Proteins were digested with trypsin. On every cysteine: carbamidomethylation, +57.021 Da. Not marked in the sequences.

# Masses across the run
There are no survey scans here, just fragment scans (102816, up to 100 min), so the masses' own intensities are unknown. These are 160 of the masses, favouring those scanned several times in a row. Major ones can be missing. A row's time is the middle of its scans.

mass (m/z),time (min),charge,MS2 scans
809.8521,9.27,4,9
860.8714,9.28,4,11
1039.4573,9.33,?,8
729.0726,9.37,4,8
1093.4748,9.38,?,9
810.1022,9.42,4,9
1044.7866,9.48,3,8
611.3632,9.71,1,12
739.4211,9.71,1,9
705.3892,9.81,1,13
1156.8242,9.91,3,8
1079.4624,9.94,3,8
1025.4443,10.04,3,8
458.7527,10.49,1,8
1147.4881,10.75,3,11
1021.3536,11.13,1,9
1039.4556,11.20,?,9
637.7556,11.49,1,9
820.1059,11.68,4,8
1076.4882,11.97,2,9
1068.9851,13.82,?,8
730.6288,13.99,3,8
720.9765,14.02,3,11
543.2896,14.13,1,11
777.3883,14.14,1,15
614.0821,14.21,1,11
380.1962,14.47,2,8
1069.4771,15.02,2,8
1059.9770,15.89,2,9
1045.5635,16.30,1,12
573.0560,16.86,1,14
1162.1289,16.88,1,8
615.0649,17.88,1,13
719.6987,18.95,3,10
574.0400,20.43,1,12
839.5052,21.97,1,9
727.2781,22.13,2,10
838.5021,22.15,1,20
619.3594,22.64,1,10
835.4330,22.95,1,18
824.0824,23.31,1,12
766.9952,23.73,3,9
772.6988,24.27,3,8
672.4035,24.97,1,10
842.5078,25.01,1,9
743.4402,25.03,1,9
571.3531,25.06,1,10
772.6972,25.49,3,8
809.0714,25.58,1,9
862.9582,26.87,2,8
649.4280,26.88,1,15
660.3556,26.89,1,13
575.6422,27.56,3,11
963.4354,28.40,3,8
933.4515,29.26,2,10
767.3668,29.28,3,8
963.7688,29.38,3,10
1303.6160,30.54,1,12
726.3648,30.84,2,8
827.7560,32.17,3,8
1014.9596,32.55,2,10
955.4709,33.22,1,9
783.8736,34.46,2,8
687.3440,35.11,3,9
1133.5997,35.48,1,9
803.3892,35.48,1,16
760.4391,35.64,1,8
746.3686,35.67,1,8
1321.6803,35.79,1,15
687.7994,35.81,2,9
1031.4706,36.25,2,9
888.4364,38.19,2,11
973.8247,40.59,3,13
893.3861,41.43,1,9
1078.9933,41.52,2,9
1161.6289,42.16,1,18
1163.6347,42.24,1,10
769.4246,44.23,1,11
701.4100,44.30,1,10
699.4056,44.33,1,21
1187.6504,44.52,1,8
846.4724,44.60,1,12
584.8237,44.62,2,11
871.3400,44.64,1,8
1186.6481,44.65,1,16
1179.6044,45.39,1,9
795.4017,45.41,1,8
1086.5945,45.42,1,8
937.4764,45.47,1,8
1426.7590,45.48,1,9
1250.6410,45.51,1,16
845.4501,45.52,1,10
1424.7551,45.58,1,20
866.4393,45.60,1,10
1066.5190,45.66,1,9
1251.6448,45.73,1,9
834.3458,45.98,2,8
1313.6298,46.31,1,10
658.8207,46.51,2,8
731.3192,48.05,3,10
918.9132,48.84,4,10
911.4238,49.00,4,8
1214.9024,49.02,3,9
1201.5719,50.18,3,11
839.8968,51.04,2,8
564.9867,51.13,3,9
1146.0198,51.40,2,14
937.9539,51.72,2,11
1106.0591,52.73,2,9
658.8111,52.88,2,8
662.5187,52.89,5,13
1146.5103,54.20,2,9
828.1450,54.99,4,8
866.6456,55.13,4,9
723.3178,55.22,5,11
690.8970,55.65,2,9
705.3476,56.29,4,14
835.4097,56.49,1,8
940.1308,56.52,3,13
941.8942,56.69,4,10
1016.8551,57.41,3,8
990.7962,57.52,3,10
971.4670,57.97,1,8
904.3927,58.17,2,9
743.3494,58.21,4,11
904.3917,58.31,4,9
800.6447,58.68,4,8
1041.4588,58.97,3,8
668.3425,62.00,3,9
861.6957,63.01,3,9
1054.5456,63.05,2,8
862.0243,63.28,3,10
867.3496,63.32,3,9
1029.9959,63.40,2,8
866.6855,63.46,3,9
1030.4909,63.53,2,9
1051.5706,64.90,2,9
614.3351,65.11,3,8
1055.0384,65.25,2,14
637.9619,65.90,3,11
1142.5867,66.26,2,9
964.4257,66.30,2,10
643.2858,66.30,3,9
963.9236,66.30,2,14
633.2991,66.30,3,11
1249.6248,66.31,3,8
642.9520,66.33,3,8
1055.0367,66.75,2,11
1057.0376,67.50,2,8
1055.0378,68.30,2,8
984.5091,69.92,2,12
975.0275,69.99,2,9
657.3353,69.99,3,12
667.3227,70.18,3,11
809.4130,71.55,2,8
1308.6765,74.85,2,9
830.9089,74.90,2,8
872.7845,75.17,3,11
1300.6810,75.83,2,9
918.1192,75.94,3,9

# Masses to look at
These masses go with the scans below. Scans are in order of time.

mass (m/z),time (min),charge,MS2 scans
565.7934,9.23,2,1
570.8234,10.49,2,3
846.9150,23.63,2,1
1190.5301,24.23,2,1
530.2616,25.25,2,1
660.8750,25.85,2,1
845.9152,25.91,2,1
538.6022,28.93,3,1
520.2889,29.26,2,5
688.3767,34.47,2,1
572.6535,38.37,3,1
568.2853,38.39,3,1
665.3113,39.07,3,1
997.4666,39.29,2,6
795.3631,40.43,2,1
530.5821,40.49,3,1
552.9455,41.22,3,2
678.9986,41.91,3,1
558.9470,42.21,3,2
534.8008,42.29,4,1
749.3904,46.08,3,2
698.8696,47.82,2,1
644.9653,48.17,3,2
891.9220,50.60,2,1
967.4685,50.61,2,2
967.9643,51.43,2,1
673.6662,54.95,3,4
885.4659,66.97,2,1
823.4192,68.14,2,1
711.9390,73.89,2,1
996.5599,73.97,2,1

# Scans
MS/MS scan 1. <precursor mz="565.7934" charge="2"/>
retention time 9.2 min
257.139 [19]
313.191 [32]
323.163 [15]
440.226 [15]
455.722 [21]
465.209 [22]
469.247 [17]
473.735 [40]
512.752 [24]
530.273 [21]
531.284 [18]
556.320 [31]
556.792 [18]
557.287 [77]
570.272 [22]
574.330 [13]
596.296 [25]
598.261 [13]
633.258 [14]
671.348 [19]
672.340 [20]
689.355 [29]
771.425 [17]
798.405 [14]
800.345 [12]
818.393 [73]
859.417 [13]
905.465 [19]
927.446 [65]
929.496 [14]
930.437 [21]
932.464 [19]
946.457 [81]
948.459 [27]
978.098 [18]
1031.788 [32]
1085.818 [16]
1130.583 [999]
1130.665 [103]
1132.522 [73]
Identified fragments:
y6 689.36
y7 +E 818.39
y8 +Q 946.46
y8^2 473.74
y9^2 +L 530.27
b3 +ALQ 313.19
b7 798.41
b8 +E 927.45
y6-18 671.35
y6-17 672.34
b8-17^2 455.72
precursor-18^2 556.79
precursor-17^2 557.29
precursor 1130.58
Candidate sequences:
#1 ALQEAREEGK: 99%

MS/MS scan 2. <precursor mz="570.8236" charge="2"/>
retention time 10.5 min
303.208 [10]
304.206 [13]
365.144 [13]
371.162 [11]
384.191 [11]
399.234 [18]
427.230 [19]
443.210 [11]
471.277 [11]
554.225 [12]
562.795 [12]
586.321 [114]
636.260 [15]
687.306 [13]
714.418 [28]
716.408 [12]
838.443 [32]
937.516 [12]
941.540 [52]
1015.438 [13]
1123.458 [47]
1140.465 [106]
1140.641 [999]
Identified fragments:
y3 +VGK 303.21
y6 +PGE 586.32
y7 +K 714.42
y9 +NL 941.54
y9^2 471.28
b4 427.23
b8 838.44
b9 +V 937.52
a4 399.23
precursor 1140.64
Candidate sequences:
#1 AQNLKPGEVGK: 99%

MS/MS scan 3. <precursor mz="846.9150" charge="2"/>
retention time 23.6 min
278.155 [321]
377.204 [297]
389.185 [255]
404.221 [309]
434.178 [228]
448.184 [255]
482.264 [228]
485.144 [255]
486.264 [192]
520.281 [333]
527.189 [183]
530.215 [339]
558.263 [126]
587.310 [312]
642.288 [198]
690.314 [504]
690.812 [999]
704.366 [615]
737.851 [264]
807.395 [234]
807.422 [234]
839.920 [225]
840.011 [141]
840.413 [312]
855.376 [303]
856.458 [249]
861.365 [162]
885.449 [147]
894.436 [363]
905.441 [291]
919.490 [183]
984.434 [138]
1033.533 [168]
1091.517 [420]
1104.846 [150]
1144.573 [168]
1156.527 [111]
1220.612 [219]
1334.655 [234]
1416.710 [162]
Identified fragments:
y2 +MK 278.16
y4 +LE 520.28
y6 +PS 704.37
y8 +SK 919.49
y9 +N 1033.53
y12^2 +CGE 690.31
b8 861.37
y3-18 389.19
y10-18 1144.57
y13-18^2 737.85
b6-18 642.29
b11-17 1156.53
Candidate sequences:
#1 TVICGENSKPSLEMK: 99%

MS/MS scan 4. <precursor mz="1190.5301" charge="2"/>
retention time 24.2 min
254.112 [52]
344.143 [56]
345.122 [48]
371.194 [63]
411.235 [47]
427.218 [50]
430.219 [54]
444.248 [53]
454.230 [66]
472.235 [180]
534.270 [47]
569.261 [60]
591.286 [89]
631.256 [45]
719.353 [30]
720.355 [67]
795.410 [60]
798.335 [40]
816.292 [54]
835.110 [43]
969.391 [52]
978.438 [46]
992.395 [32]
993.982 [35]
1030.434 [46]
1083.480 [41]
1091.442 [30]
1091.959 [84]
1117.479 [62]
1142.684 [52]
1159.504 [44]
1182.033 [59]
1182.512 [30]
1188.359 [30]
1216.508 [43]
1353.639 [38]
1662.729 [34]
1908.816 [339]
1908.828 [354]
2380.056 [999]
Identified fragments:
y4 534.27
y5 +G 591.29
y6 +Q 719.35
y8 +CV 978.44
y17 1908.83
b4 371.19
b5 +T 472.24
b12 1216.51
b5-18 454.23
b8-18 798.34
precursor-17^2 1182.03
precursor 2380.06
internal-PCS 345.12
Candidate sequences:
#1 VVDGTPCSPDSTSVCVQGQCVK: 90%

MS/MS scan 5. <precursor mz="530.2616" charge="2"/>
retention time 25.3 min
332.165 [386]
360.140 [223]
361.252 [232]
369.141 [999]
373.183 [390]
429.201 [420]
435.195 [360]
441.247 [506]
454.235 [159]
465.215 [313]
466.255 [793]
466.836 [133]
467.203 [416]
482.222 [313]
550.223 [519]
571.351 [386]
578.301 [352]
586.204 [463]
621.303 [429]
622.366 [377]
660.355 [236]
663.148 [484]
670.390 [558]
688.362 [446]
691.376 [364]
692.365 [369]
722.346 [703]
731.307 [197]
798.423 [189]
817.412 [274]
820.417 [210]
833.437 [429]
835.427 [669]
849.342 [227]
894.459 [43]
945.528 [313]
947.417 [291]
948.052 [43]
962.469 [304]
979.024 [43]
Identified fragments:
y4 465.22
y5 +I 578.30
y6 +L 691.38
y7 +E 820.42
b3 +(-17.03)-QQE 369.14
b4 +L 482.22
Candidate sequences:
#1 (-17.03)-QQELIASCK: 98%

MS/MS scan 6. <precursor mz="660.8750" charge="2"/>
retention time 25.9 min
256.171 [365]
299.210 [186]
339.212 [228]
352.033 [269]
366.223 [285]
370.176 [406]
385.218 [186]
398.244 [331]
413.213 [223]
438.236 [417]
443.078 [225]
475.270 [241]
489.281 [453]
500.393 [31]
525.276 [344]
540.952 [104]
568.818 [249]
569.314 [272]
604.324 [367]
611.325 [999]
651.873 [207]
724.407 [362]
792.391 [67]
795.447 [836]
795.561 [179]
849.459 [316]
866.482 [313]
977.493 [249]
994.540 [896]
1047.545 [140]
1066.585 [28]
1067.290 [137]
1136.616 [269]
Identified fragments:
y5 611.33
y6 +L 724.41
y7 +A 795.45
y8 +A 866.48
y9 +Q 994.54
y11 +AA 1136.62
y12^2 +A 604.32
b11 1047.55
y8-17 849.46
b5-17 438.24
precursor-18^2 651.87
Candidate sequences:
#1 LAAAQAALHEAVR: 99%

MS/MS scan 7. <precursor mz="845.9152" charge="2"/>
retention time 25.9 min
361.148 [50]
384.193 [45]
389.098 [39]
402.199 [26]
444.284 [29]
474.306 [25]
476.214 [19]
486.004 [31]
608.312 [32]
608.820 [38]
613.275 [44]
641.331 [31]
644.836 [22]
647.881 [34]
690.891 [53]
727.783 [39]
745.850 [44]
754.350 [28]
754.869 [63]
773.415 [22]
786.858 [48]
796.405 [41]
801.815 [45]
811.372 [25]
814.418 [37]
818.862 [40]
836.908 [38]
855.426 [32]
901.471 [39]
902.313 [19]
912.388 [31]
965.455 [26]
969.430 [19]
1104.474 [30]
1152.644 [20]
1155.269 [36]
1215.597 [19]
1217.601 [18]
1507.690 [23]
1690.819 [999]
Identified fragments:
y4 474.31
y8 965.46
y10 +HL 1215.60
y10^2 608.31
b5 476.21
b6 +H 613.28
y7-64 773.42
y8-64 901.47
precursor-18^2 836.91
precursor 1690.82
Candidate sequences:
#1 SPGYAHLQM(+15.99)TDVISR: 90%

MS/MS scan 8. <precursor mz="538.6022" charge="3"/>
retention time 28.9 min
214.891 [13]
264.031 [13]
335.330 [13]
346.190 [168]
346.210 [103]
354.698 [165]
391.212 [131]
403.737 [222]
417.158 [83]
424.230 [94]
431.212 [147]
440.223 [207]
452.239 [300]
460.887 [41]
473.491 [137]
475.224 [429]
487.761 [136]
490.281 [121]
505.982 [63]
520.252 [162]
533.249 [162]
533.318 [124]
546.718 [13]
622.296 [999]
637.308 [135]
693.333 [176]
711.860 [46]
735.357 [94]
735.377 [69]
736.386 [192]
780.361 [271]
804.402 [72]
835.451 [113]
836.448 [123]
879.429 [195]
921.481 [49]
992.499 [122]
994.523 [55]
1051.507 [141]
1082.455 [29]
Identified fragments:
y3 +GNR 346.19
y4 +E 475.22
y5 +F 622.30
y6 +A 693.33
y7 +S 780.36
y8 +V 879.43
y8^2 440.22
b7 735.38
b9 +VS 921.48
b10 +A 992.50
y8-18^2 431.21
b9-18^2 452.24
b10-18^2 487.76
Candidate sequences:
#1 LGQHEAVVSAFEGNR: 90%

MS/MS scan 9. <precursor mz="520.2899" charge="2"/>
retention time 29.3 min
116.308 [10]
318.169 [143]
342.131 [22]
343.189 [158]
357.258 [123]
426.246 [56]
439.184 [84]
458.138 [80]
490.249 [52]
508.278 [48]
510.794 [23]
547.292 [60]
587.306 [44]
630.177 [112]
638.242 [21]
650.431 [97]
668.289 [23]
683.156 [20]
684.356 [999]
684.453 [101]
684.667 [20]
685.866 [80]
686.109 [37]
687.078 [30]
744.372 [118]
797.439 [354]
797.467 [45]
Identified fragments:
y4 490.25
y5 +P 587.31
y6 +P 684.36
y7 +I 797.44
internal-PED 342.13
internal-PPED 439.18
Candidate sequences:
#1 ELIPPEDVK: 95%

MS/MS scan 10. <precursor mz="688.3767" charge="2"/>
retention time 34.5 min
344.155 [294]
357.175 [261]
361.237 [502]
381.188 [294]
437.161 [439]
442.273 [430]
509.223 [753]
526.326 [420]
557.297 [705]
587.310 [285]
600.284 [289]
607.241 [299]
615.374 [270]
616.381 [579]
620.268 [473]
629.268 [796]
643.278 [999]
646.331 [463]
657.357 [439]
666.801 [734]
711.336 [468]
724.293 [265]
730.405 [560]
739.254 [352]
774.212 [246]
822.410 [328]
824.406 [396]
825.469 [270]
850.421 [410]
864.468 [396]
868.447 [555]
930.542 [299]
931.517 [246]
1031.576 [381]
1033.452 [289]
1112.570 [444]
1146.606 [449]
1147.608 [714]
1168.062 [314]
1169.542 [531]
Identified fragments:
y5 615.37
y6 +D 730.41
y8 +SL 930.54
y9 +T 1031.58
y10 +D 1146.61
b6 646.33
b7^2 +D 381.19
y7-18 825.47
Candidate sequences:
#1 TKDTSLDQLLNK: 75%

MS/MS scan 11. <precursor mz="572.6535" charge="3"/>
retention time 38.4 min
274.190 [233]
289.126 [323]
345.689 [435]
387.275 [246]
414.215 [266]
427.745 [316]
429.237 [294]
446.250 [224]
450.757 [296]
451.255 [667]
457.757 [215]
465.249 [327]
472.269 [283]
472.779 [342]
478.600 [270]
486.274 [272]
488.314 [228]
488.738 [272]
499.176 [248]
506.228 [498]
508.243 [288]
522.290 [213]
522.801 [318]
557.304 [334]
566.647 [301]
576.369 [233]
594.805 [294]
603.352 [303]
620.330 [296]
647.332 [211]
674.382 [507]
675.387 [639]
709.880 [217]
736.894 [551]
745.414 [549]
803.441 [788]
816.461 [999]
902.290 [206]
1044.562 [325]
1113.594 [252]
Identified fragments:
y2 +VR 274.19
y3 +L 387.28
y4 +T 488.31
y6 +AD 674.38
y7 +A 745.41
y8 +A 816.46
y14^2 709.88
b6 603.35
b8 +AE 803.44
b9^2 +P 450.76
b10^2 +A 486.27
b12 +AA 1113.59
b12^2 557.30
precursor-18^3 566.65
internal-DTLV 429.24
Candidate sequences:
#1 LLAPHAAEPAAADTLVR: 99%

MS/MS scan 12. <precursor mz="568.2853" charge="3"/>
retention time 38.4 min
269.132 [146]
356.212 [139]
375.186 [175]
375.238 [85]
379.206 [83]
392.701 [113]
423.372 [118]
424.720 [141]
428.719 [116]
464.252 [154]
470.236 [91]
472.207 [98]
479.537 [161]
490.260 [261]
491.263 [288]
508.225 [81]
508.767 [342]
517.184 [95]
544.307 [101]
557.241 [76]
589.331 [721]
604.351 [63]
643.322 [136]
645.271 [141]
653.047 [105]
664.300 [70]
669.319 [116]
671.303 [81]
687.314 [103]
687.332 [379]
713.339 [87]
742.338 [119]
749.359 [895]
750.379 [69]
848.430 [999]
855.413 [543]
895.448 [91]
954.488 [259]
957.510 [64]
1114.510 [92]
Identified fragments:
y3 +SLR 375.24
y4 +D 490.26
y5 +V 589.33
y6 +C 749.36
y6^2 375.19
y7 +V 848.43
y7^2 424.72
y9^2 +PA 508.77
b7 687.33
b8^2 +P 392.70
b9 +A 855.41
b10 +V 954.49
b11 +C 1114.51
b7-18 669.32
Candidate sequences:
#1 SKGGELDPAVCVDSLR: 90%

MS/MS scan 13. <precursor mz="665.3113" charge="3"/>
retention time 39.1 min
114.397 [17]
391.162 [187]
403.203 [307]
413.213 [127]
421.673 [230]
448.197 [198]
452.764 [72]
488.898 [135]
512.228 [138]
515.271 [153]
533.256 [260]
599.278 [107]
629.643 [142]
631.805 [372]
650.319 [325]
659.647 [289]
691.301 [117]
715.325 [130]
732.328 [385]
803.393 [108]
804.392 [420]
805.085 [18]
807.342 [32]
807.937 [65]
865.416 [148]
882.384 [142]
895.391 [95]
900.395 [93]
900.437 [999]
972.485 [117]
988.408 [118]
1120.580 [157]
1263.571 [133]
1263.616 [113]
Identified fragments:
y7 803.39
y8 +P 900.44
y11^2 +YQA 631.81
b4 391.16
b8 732.33
b9 +Y 895.39
precursor-17^3 659.65
Candidate sequences:
#1 GFDAGANVYQAPPSSLDER: 90%

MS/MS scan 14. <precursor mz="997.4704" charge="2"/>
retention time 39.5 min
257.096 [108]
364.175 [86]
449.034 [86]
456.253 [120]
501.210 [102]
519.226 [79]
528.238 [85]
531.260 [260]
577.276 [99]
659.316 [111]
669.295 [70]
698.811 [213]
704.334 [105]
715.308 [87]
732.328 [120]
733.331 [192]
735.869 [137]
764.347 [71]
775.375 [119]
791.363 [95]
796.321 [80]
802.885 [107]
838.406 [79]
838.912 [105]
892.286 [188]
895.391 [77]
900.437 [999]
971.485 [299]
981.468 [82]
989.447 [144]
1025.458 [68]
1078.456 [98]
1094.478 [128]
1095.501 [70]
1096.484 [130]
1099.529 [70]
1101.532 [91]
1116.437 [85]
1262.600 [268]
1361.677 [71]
The same neutral mass as scan 13, at another charge and at about the same time. Recurring here: that scan's b8, b9 and y8.
Identified fragments:
y8 900.44
y9 +A 971.49
y10 +Q 1099.53
y11 +Y 1262.60
y12 +V 1361.68
b6 519.23
b8 +NV 732.33
b9 +Y 895.39
b11 +QA 1094.48
b6-18 501.21
b8-17 715.31
a8 704.33
Candidate sequences:
#1 GFDAGANVYQAPPSSLDER: 90%

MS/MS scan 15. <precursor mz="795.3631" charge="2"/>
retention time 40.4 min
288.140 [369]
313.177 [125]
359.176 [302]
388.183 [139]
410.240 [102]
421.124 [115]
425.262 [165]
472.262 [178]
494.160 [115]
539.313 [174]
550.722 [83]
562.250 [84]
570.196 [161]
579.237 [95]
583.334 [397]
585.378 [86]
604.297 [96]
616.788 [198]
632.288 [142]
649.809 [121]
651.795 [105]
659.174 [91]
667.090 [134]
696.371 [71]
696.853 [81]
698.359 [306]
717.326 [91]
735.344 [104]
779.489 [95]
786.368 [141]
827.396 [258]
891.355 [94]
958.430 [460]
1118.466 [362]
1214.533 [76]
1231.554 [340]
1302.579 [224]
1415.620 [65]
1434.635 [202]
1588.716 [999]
Identified fragments:
y3 +LHR 425.26
y5 +GT 583.33
y6 +D 698.36
y7 +E 827.40
y8 +M 958.43
y9 +C 1118.47
y10 +L 1231.55
y11 +A 1302.58
y11^2 651.80
y12^2 +M 717.33
b3 +GVM 288.14
b4 +A 359.18
b5 +L 472.26
b6 +C 632.29
b13 1415.62
y10-17 1214.53
a6 604.30
precursor-18^2 786.37
internal-CME 421.12
Candidate sequences:
#1 GVMALCMEDGTLHR: 99%

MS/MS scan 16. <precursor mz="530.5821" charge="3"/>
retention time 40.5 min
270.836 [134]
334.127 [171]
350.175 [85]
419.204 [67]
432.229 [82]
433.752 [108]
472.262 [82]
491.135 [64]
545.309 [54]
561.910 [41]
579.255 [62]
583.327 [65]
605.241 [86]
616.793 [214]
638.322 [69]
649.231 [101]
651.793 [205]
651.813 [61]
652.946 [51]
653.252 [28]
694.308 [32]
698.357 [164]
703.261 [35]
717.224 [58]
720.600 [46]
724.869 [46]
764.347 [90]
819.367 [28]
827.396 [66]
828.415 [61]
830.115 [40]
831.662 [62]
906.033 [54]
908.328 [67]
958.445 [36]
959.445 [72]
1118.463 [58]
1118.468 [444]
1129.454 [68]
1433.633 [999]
Same neutral mass as scan 15, at another charge and at about the same time. Shared peaks include that scan's b5, y5, y6, y7, y8, y9 and y11^2.
Identified fragments:
y5 583.33
y6 +D 698.36
y7 +E 827.40
y8 +M 958.45
y9 +C 1118.47
y11^2 +AL 651.79
y12 +M 1433.63
b5 472.26
Candidate sequences:
#1 GVMALCMEDGTLHR: 99%

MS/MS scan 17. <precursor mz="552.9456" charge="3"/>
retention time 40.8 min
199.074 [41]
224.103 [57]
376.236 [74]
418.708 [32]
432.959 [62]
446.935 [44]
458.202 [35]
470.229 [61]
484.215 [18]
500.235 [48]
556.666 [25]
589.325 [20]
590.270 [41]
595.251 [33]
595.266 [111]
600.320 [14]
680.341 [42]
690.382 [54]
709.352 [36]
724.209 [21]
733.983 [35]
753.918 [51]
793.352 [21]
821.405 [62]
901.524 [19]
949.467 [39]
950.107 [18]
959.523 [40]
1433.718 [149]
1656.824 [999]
Identified fragments:
y5 589.33
y6 +T 690.38
y7 +M 821.41
y8 +Q 949.47
y10^2 +HL 600.32
y12 +YA 1433.72
b3 +S(-18.01)PG 224.10
b5 +YA 458.20
b6 +H 595.27
b8^2 +LQ 418.71
precursor 1656.82
Candidate sequences:
#1 S(-18.01)PGYAHLQMTDVISR: 85%

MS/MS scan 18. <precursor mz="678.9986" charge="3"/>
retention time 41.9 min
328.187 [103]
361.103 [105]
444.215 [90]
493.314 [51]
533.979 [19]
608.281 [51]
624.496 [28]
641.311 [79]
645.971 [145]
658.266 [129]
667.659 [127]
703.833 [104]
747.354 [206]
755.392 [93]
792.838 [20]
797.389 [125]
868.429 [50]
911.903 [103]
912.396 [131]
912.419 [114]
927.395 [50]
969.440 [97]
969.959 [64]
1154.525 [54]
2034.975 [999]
Identified fragments:
y5 641.31
y7 +NL 868.43
y11^2 703.83
y12^2 +S 747.35
y15^2 +DDV 911.90
y15^3 608.28
y16^3 +L 645.97
b3 +VLD 328.19
precursor 2034.98
Candidate sequences:
#1 VLDDVSTHYHNLATM(+15.99)FR: 90%

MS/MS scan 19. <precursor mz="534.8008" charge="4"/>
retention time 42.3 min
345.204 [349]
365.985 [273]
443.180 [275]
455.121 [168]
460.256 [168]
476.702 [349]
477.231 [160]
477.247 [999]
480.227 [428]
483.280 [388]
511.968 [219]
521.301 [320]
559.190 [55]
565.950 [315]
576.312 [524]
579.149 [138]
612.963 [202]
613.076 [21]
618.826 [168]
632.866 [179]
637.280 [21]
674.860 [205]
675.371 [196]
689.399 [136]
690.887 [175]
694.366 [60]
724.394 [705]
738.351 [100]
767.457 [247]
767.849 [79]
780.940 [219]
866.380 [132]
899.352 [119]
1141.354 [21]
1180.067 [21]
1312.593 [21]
Identified fragments:
y5 477.25
y6 +V 576.31
y7 +L 689.40
y7^2 345.20
b12^2 674.86
b13^2 +V 724.39
b14^2 +L 780.94
b9-18^2 483.28
Candidate sequences:
#1 DAKLDKAQIHDLVLVGGSTR: 60%

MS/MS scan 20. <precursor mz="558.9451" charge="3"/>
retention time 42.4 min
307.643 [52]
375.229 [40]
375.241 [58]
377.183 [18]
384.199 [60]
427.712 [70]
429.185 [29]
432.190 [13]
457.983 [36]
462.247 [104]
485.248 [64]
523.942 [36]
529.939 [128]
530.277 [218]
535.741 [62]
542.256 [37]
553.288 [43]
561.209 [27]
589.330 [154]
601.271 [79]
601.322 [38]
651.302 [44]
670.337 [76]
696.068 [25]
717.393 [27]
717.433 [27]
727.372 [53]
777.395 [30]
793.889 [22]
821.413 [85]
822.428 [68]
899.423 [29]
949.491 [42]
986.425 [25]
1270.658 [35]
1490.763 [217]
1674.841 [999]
Relative to scan 17, the neutral mass is about 18.00 Da heavier. Shared peaks include scan 17's y5 and y7. Shifted by that mass, divided by the ion's charge: that scan's b8^2 to 427.71.
Identified fragments:
y3 +ISR 375.24
y5 +DV 589.33
y7 +MT 821.41
y8 +Q 949.49
y11 +AHL 1270.66
y13 +GY 1490.76
y14^3 +P 529.94
b8^2 427.71
b11^2 +MTD 601.27
precursor 1674.84
internal-YAHL 485.25
y14^3 isotope 530.28
Candidate sequences:
#1 SPGYAHLQMTDVISR: 99%

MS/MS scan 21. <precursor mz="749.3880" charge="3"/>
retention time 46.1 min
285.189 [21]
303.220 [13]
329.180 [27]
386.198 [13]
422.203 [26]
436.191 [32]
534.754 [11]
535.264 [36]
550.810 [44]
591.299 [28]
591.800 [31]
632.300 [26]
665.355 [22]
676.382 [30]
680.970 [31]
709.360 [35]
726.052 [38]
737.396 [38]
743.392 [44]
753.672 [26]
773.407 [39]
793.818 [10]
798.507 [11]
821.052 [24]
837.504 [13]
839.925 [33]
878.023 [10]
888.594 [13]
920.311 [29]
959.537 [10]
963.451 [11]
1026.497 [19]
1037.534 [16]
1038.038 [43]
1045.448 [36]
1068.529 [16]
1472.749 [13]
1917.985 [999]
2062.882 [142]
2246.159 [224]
Identified fragments:
y7 737.40
y10^2 +HIL 550.81
y13^2 +ATG 665.36
y15^2 +TD 773.41
y18 +PFQ 1917.99
y20^2 +GV 1037.53
b4 329.18
precursor-18^3 743.39
precursor 2246.16
Candidate sequences:
#1 ATGVPFQTDATGHILPHGGELK: 75%

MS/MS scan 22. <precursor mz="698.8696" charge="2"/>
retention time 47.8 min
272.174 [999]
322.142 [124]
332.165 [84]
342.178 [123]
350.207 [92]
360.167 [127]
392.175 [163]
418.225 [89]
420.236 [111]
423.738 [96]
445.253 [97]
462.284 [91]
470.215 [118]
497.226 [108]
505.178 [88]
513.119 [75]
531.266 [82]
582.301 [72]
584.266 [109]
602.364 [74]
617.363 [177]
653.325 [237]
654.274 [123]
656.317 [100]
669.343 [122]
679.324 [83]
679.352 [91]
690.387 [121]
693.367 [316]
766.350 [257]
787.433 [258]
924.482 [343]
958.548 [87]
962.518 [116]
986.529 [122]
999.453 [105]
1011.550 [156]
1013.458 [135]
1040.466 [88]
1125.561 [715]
Identified fragments:
y2 +PR 272.17
y7 787.43
y8 +H 924.48
b10 1125.56
b6-18 679.32
b7-18 766.35
a3 332.17
Candidate sequences:
#1 IDMIHSSILDPR: 90%

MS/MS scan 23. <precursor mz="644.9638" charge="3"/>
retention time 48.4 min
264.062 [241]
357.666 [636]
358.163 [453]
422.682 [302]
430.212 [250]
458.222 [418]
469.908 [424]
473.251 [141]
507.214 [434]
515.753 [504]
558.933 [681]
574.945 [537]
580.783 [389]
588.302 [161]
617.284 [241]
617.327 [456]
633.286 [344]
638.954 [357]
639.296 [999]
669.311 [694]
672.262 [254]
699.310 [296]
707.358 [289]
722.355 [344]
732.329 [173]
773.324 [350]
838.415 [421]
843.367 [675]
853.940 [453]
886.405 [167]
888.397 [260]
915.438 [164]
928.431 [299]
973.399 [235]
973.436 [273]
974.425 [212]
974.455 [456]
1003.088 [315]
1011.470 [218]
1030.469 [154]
Identified fragments: -
Candidate sequences: not identified

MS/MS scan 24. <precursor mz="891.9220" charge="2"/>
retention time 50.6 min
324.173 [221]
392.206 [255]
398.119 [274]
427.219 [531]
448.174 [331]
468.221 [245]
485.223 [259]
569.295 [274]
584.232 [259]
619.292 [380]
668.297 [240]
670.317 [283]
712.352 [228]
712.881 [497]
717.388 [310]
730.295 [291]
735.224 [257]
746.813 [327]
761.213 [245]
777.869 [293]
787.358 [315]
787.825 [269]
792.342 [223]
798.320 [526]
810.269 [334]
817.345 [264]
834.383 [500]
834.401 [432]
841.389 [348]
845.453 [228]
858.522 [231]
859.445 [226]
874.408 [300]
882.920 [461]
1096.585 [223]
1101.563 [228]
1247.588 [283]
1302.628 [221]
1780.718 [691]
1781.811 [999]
Identified fragments:
y5 584.23
y7 +DV 798.32
y15^2 841.39
b4 427.22
b7 +TCV 787.36
b13^2 712.35
b15^2 +ED 834.38
precursor-18^2 882.92
Candidate sequences:
#1 TPEVTCVVVDVSHEDP: 80%

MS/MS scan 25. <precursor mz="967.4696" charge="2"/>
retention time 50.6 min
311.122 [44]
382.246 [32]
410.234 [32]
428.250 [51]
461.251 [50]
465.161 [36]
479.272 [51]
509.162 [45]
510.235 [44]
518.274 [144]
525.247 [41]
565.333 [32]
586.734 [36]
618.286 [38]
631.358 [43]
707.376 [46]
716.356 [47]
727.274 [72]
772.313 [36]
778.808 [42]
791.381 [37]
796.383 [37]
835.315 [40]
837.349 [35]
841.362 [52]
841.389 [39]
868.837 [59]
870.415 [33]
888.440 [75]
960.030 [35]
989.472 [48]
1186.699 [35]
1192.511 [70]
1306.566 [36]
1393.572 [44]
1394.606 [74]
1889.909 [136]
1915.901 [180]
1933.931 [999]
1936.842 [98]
Identified fragments:
y3 +QWK 461.25
y4 +G 518.27
y5 +I 631.36
y6 +C 791.38
y7 +P 888.44
y10 +SCG 1192.51
y11 +N 1306.57
b5 428.25
b10 989.47
b5-18 410.23
precursor 1933.93
Candidate sequences:
#1 IGGTVLSNSCGPCIGQWK: 99%

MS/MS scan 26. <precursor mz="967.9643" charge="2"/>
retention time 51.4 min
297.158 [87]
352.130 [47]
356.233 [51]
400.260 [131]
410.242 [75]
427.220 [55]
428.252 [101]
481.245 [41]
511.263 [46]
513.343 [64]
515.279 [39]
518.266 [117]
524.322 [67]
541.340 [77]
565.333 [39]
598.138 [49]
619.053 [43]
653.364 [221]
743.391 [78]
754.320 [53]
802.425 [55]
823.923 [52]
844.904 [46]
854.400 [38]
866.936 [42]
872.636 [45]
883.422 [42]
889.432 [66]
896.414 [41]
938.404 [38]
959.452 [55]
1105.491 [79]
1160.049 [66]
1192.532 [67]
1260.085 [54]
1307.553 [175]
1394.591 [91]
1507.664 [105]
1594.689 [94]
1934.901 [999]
Relative to scan 25, this peptide measures about 0.99 Da heavier. The peaks in common include scan 25's b5, y4 and y10. Moved by the same mass: that scan's y11 to 1307.55.
Identified fragments:
y4 518.27
y9 1105.49
y10 +S 1192.53
y11 +N(+0.98) 1307.55
y12 +S 1394.59
y13 +L 1507.66
y15^2 +TV 854.40
b5 428.25
b6 +L 541.34
b8 +SN(+0.98) 743.39
b5-18 410.24
a6 513.34
precursor-17^2 959.45
Candidate sequences:
#1 IGGTVLSN(+0.98)SCGPCIGQWK: 90%

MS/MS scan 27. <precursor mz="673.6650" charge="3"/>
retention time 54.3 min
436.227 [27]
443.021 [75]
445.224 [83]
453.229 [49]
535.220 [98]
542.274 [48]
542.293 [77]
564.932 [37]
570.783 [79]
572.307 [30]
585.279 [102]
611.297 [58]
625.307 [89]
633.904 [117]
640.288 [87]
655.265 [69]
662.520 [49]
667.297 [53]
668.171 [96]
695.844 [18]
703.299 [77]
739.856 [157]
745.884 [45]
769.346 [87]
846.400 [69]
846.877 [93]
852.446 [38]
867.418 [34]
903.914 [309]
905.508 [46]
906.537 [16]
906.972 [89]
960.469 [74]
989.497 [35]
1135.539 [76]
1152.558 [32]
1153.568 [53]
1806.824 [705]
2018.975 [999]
Against scan 18, the neutral mass is about 16.00 Da lighter. Shifted by that mass, divided by the ion's charge: scan 18's y5 to 625.31, y7 to 852.45, y11^2 to 695.84, y15^2 to 903.91.
Identified fragments:
y3 +MFR 453.23
y5 +AT 625.31
y7 +NL 852.45
y8 +H 989.50
y9 +Y 1152.56
y11^2 +TH 695.84
y14^2 +DVS 846.40
y15 +D 1806.82
y15^2 903.91
y16^2 +L 960.47
b5 542.27
b8 +STH 867.42
y9-17 1135.54
b6-18 611.30
precursor 2018.98
internal-HNLA 436.23
Candidate sequences:
#1 VLDDVSTHYHNLATMFR: 99%

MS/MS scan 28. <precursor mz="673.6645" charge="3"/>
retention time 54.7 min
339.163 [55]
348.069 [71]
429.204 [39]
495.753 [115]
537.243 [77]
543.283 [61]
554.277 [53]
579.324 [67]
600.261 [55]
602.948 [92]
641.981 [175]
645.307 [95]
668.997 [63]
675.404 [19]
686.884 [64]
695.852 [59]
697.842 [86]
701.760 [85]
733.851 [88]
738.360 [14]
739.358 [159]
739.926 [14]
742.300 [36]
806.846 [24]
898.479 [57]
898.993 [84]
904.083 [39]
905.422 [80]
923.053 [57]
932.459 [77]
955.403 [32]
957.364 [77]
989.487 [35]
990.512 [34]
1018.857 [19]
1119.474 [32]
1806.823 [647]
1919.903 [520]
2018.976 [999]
Identified fragments:
y4 554.28
y8 989.49
y10^2 +HY 645.31
y12^2 +ST 739.36
y15 +DDV 1806.82
y15^3 602.95
y16 +L 1919.90
b12^2 697.84
y4-17 537.24
precursor 2018.98
Candidate sequences:
#1 VLDDVSTHYHNLATMFR: 90%

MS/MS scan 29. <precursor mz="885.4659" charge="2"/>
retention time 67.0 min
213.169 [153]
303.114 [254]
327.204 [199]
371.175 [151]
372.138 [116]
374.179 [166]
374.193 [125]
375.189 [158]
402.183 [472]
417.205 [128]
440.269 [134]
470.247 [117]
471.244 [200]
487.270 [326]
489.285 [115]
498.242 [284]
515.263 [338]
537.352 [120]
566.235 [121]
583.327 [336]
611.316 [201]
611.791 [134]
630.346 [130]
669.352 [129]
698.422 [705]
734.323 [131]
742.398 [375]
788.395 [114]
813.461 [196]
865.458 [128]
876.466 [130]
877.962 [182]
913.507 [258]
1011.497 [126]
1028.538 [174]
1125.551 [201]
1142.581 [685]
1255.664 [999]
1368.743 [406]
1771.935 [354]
Identified fragments:
y6 698.42
y8 +TN 913.51
y9 +D 1028.54
y10 +N 1142.58
y11 +L 1255.66
y12 +L 1368.74
b3 +GMN 303.11
b4 +V 402.18
b5 +L 515.26
b7 +LN 742.40
y9-17 1011.50
y10-17 1125.55
b5-17 498.24
b6-17 611.32
a5 487.27
precursor-18^2 876.47
internal-NVL 327.20
Candidate sequences:
#1 GMNVLLNDTNPLALER: 90%

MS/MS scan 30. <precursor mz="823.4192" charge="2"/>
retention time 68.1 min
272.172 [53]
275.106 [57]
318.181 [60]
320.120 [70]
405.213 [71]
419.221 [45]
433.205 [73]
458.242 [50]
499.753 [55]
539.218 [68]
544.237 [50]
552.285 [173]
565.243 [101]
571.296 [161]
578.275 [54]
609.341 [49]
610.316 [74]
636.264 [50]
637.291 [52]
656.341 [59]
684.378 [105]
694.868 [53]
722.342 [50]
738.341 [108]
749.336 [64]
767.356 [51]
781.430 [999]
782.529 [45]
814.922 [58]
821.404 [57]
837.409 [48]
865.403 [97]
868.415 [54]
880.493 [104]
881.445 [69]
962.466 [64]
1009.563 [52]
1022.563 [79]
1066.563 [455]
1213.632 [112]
Identified fragments:
y2 +PR 272.17
y5 +NGQ 571.30
y6 +I 684.38
y7 +P 781.43
y8 +V 880.49
y10 +GE 1066.56
y11 +F 1213.63
b3 +N(+0.98)GF 320.12
b4 +L 433.21
b6 +FG 637.29
b8 +EV 865.40
b9 +P 962.47
a4 405.21
a8 837.41
precursor-17^2 814.92
internal-GFL 318.18
Candidate sequences:
#1 N(+0.98)GFLFGEVPINGQPR: 95%

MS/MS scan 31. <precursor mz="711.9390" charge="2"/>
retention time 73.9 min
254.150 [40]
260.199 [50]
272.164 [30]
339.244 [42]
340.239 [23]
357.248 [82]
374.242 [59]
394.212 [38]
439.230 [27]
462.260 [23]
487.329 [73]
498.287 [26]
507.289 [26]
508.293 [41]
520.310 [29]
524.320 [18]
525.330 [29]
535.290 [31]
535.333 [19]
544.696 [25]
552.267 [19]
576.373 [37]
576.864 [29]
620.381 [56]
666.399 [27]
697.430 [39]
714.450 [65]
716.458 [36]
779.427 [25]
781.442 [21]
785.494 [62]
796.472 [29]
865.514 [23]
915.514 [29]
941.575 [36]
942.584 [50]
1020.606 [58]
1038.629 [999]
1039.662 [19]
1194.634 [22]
Identified fragments:
y2 +LK 260.20
y3 +N 374.24
y4 +L 487.33
y6 +NL 714.45
y7 +A 785.49
y9 +GV 941.58
y10 +P 1038.63
y11^2 +I 576.37
b3 +LGT 272.16
y6-17 697.43
b3-18 254.15
b7-18 620.38
internal-PGVAN 439.23
Candidate sequences:
#1 LGTIPGVANLLNLK: 99%

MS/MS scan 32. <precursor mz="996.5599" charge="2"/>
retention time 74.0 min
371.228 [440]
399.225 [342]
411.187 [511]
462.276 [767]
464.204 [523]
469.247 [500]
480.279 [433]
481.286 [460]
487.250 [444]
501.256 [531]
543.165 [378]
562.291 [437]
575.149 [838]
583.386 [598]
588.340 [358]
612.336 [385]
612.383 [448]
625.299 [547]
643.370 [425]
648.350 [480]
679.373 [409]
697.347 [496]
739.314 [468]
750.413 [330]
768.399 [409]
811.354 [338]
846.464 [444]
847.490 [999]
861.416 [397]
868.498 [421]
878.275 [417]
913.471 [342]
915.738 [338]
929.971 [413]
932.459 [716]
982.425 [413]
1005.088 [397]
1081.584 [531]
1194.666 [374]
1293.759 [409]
Identified fragments:
y6 679.37
y10 1081.58
y11 +L 1194.67
b6 612.34
Candidate sequences:
#1 NSVPTLSVLTITSNVVYGK: 90%

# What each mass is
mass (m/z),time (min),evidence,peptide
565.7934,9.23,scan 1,ALQEAREEGK
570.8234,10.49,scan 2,AQNLKPGEVGK
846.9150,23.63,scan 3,TVICGENSKPSLEMK
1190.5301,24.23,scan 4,VVDGTPCSPDSTSVCVQGQCVK
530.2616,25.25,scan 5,(-17.03)-QQELIASCK
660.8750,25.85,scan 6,LAAAQAALHEAVR
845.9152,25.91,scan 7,SPGYAHLQM(+15.99)TDVISR
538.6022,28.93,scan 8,LGQHEAVVSAFEGNR
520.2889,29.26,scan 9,ELIPPEDVK
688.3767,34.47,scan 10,TKDTSLDQLLNK (uncertain)
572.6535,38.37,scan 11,LLAPHAAEPAAADTLVR
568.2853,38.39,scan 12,SKGGELDPAVCVDSLR
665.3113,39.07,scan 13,GFDAGANVYQAPPSSLDER
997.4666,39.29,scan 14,GFDAGANVYQAPPSSLDER
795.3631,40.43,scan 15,GVMALCMEDGTLHR
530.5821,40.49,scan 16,GVMALCMEDGTLHR
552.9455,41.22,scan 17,S(-18.01)PGYAHLQMTDVISR
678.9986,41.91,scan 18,VLDDVSTHYHNLATM(+15.99)FR
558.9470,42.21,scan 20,SPGYAHLQMTDVISR
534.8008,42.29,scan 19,DAKLDKAQIHDLVLVGGSTR (uncertain)
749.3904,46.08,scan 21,ATGVPFQTDATGHILPHGGELK (uncertain)
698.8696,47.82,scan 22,IDMIHSSILDPR
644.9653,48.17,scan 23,no label
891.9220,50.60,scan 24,TPEVTCVVVDVSHEDP (uncertain)
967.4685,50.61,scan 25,IGGTVLSNSCGPCIGQWK
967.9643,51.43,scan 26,IGGTVLSN(+0.98)SCGPCIGQWK
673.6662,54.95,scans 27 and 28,VLDDVSTHYHNLATMFR
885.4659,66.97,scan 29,GMNVLLNDTNPLALER
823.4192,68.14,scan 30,N(+0.98)GFLFGEVPINGQPR
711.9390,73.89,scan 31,LGTIPGVANLLNLK
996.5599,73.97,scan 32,NSVPTLSVLTITSNVVYGK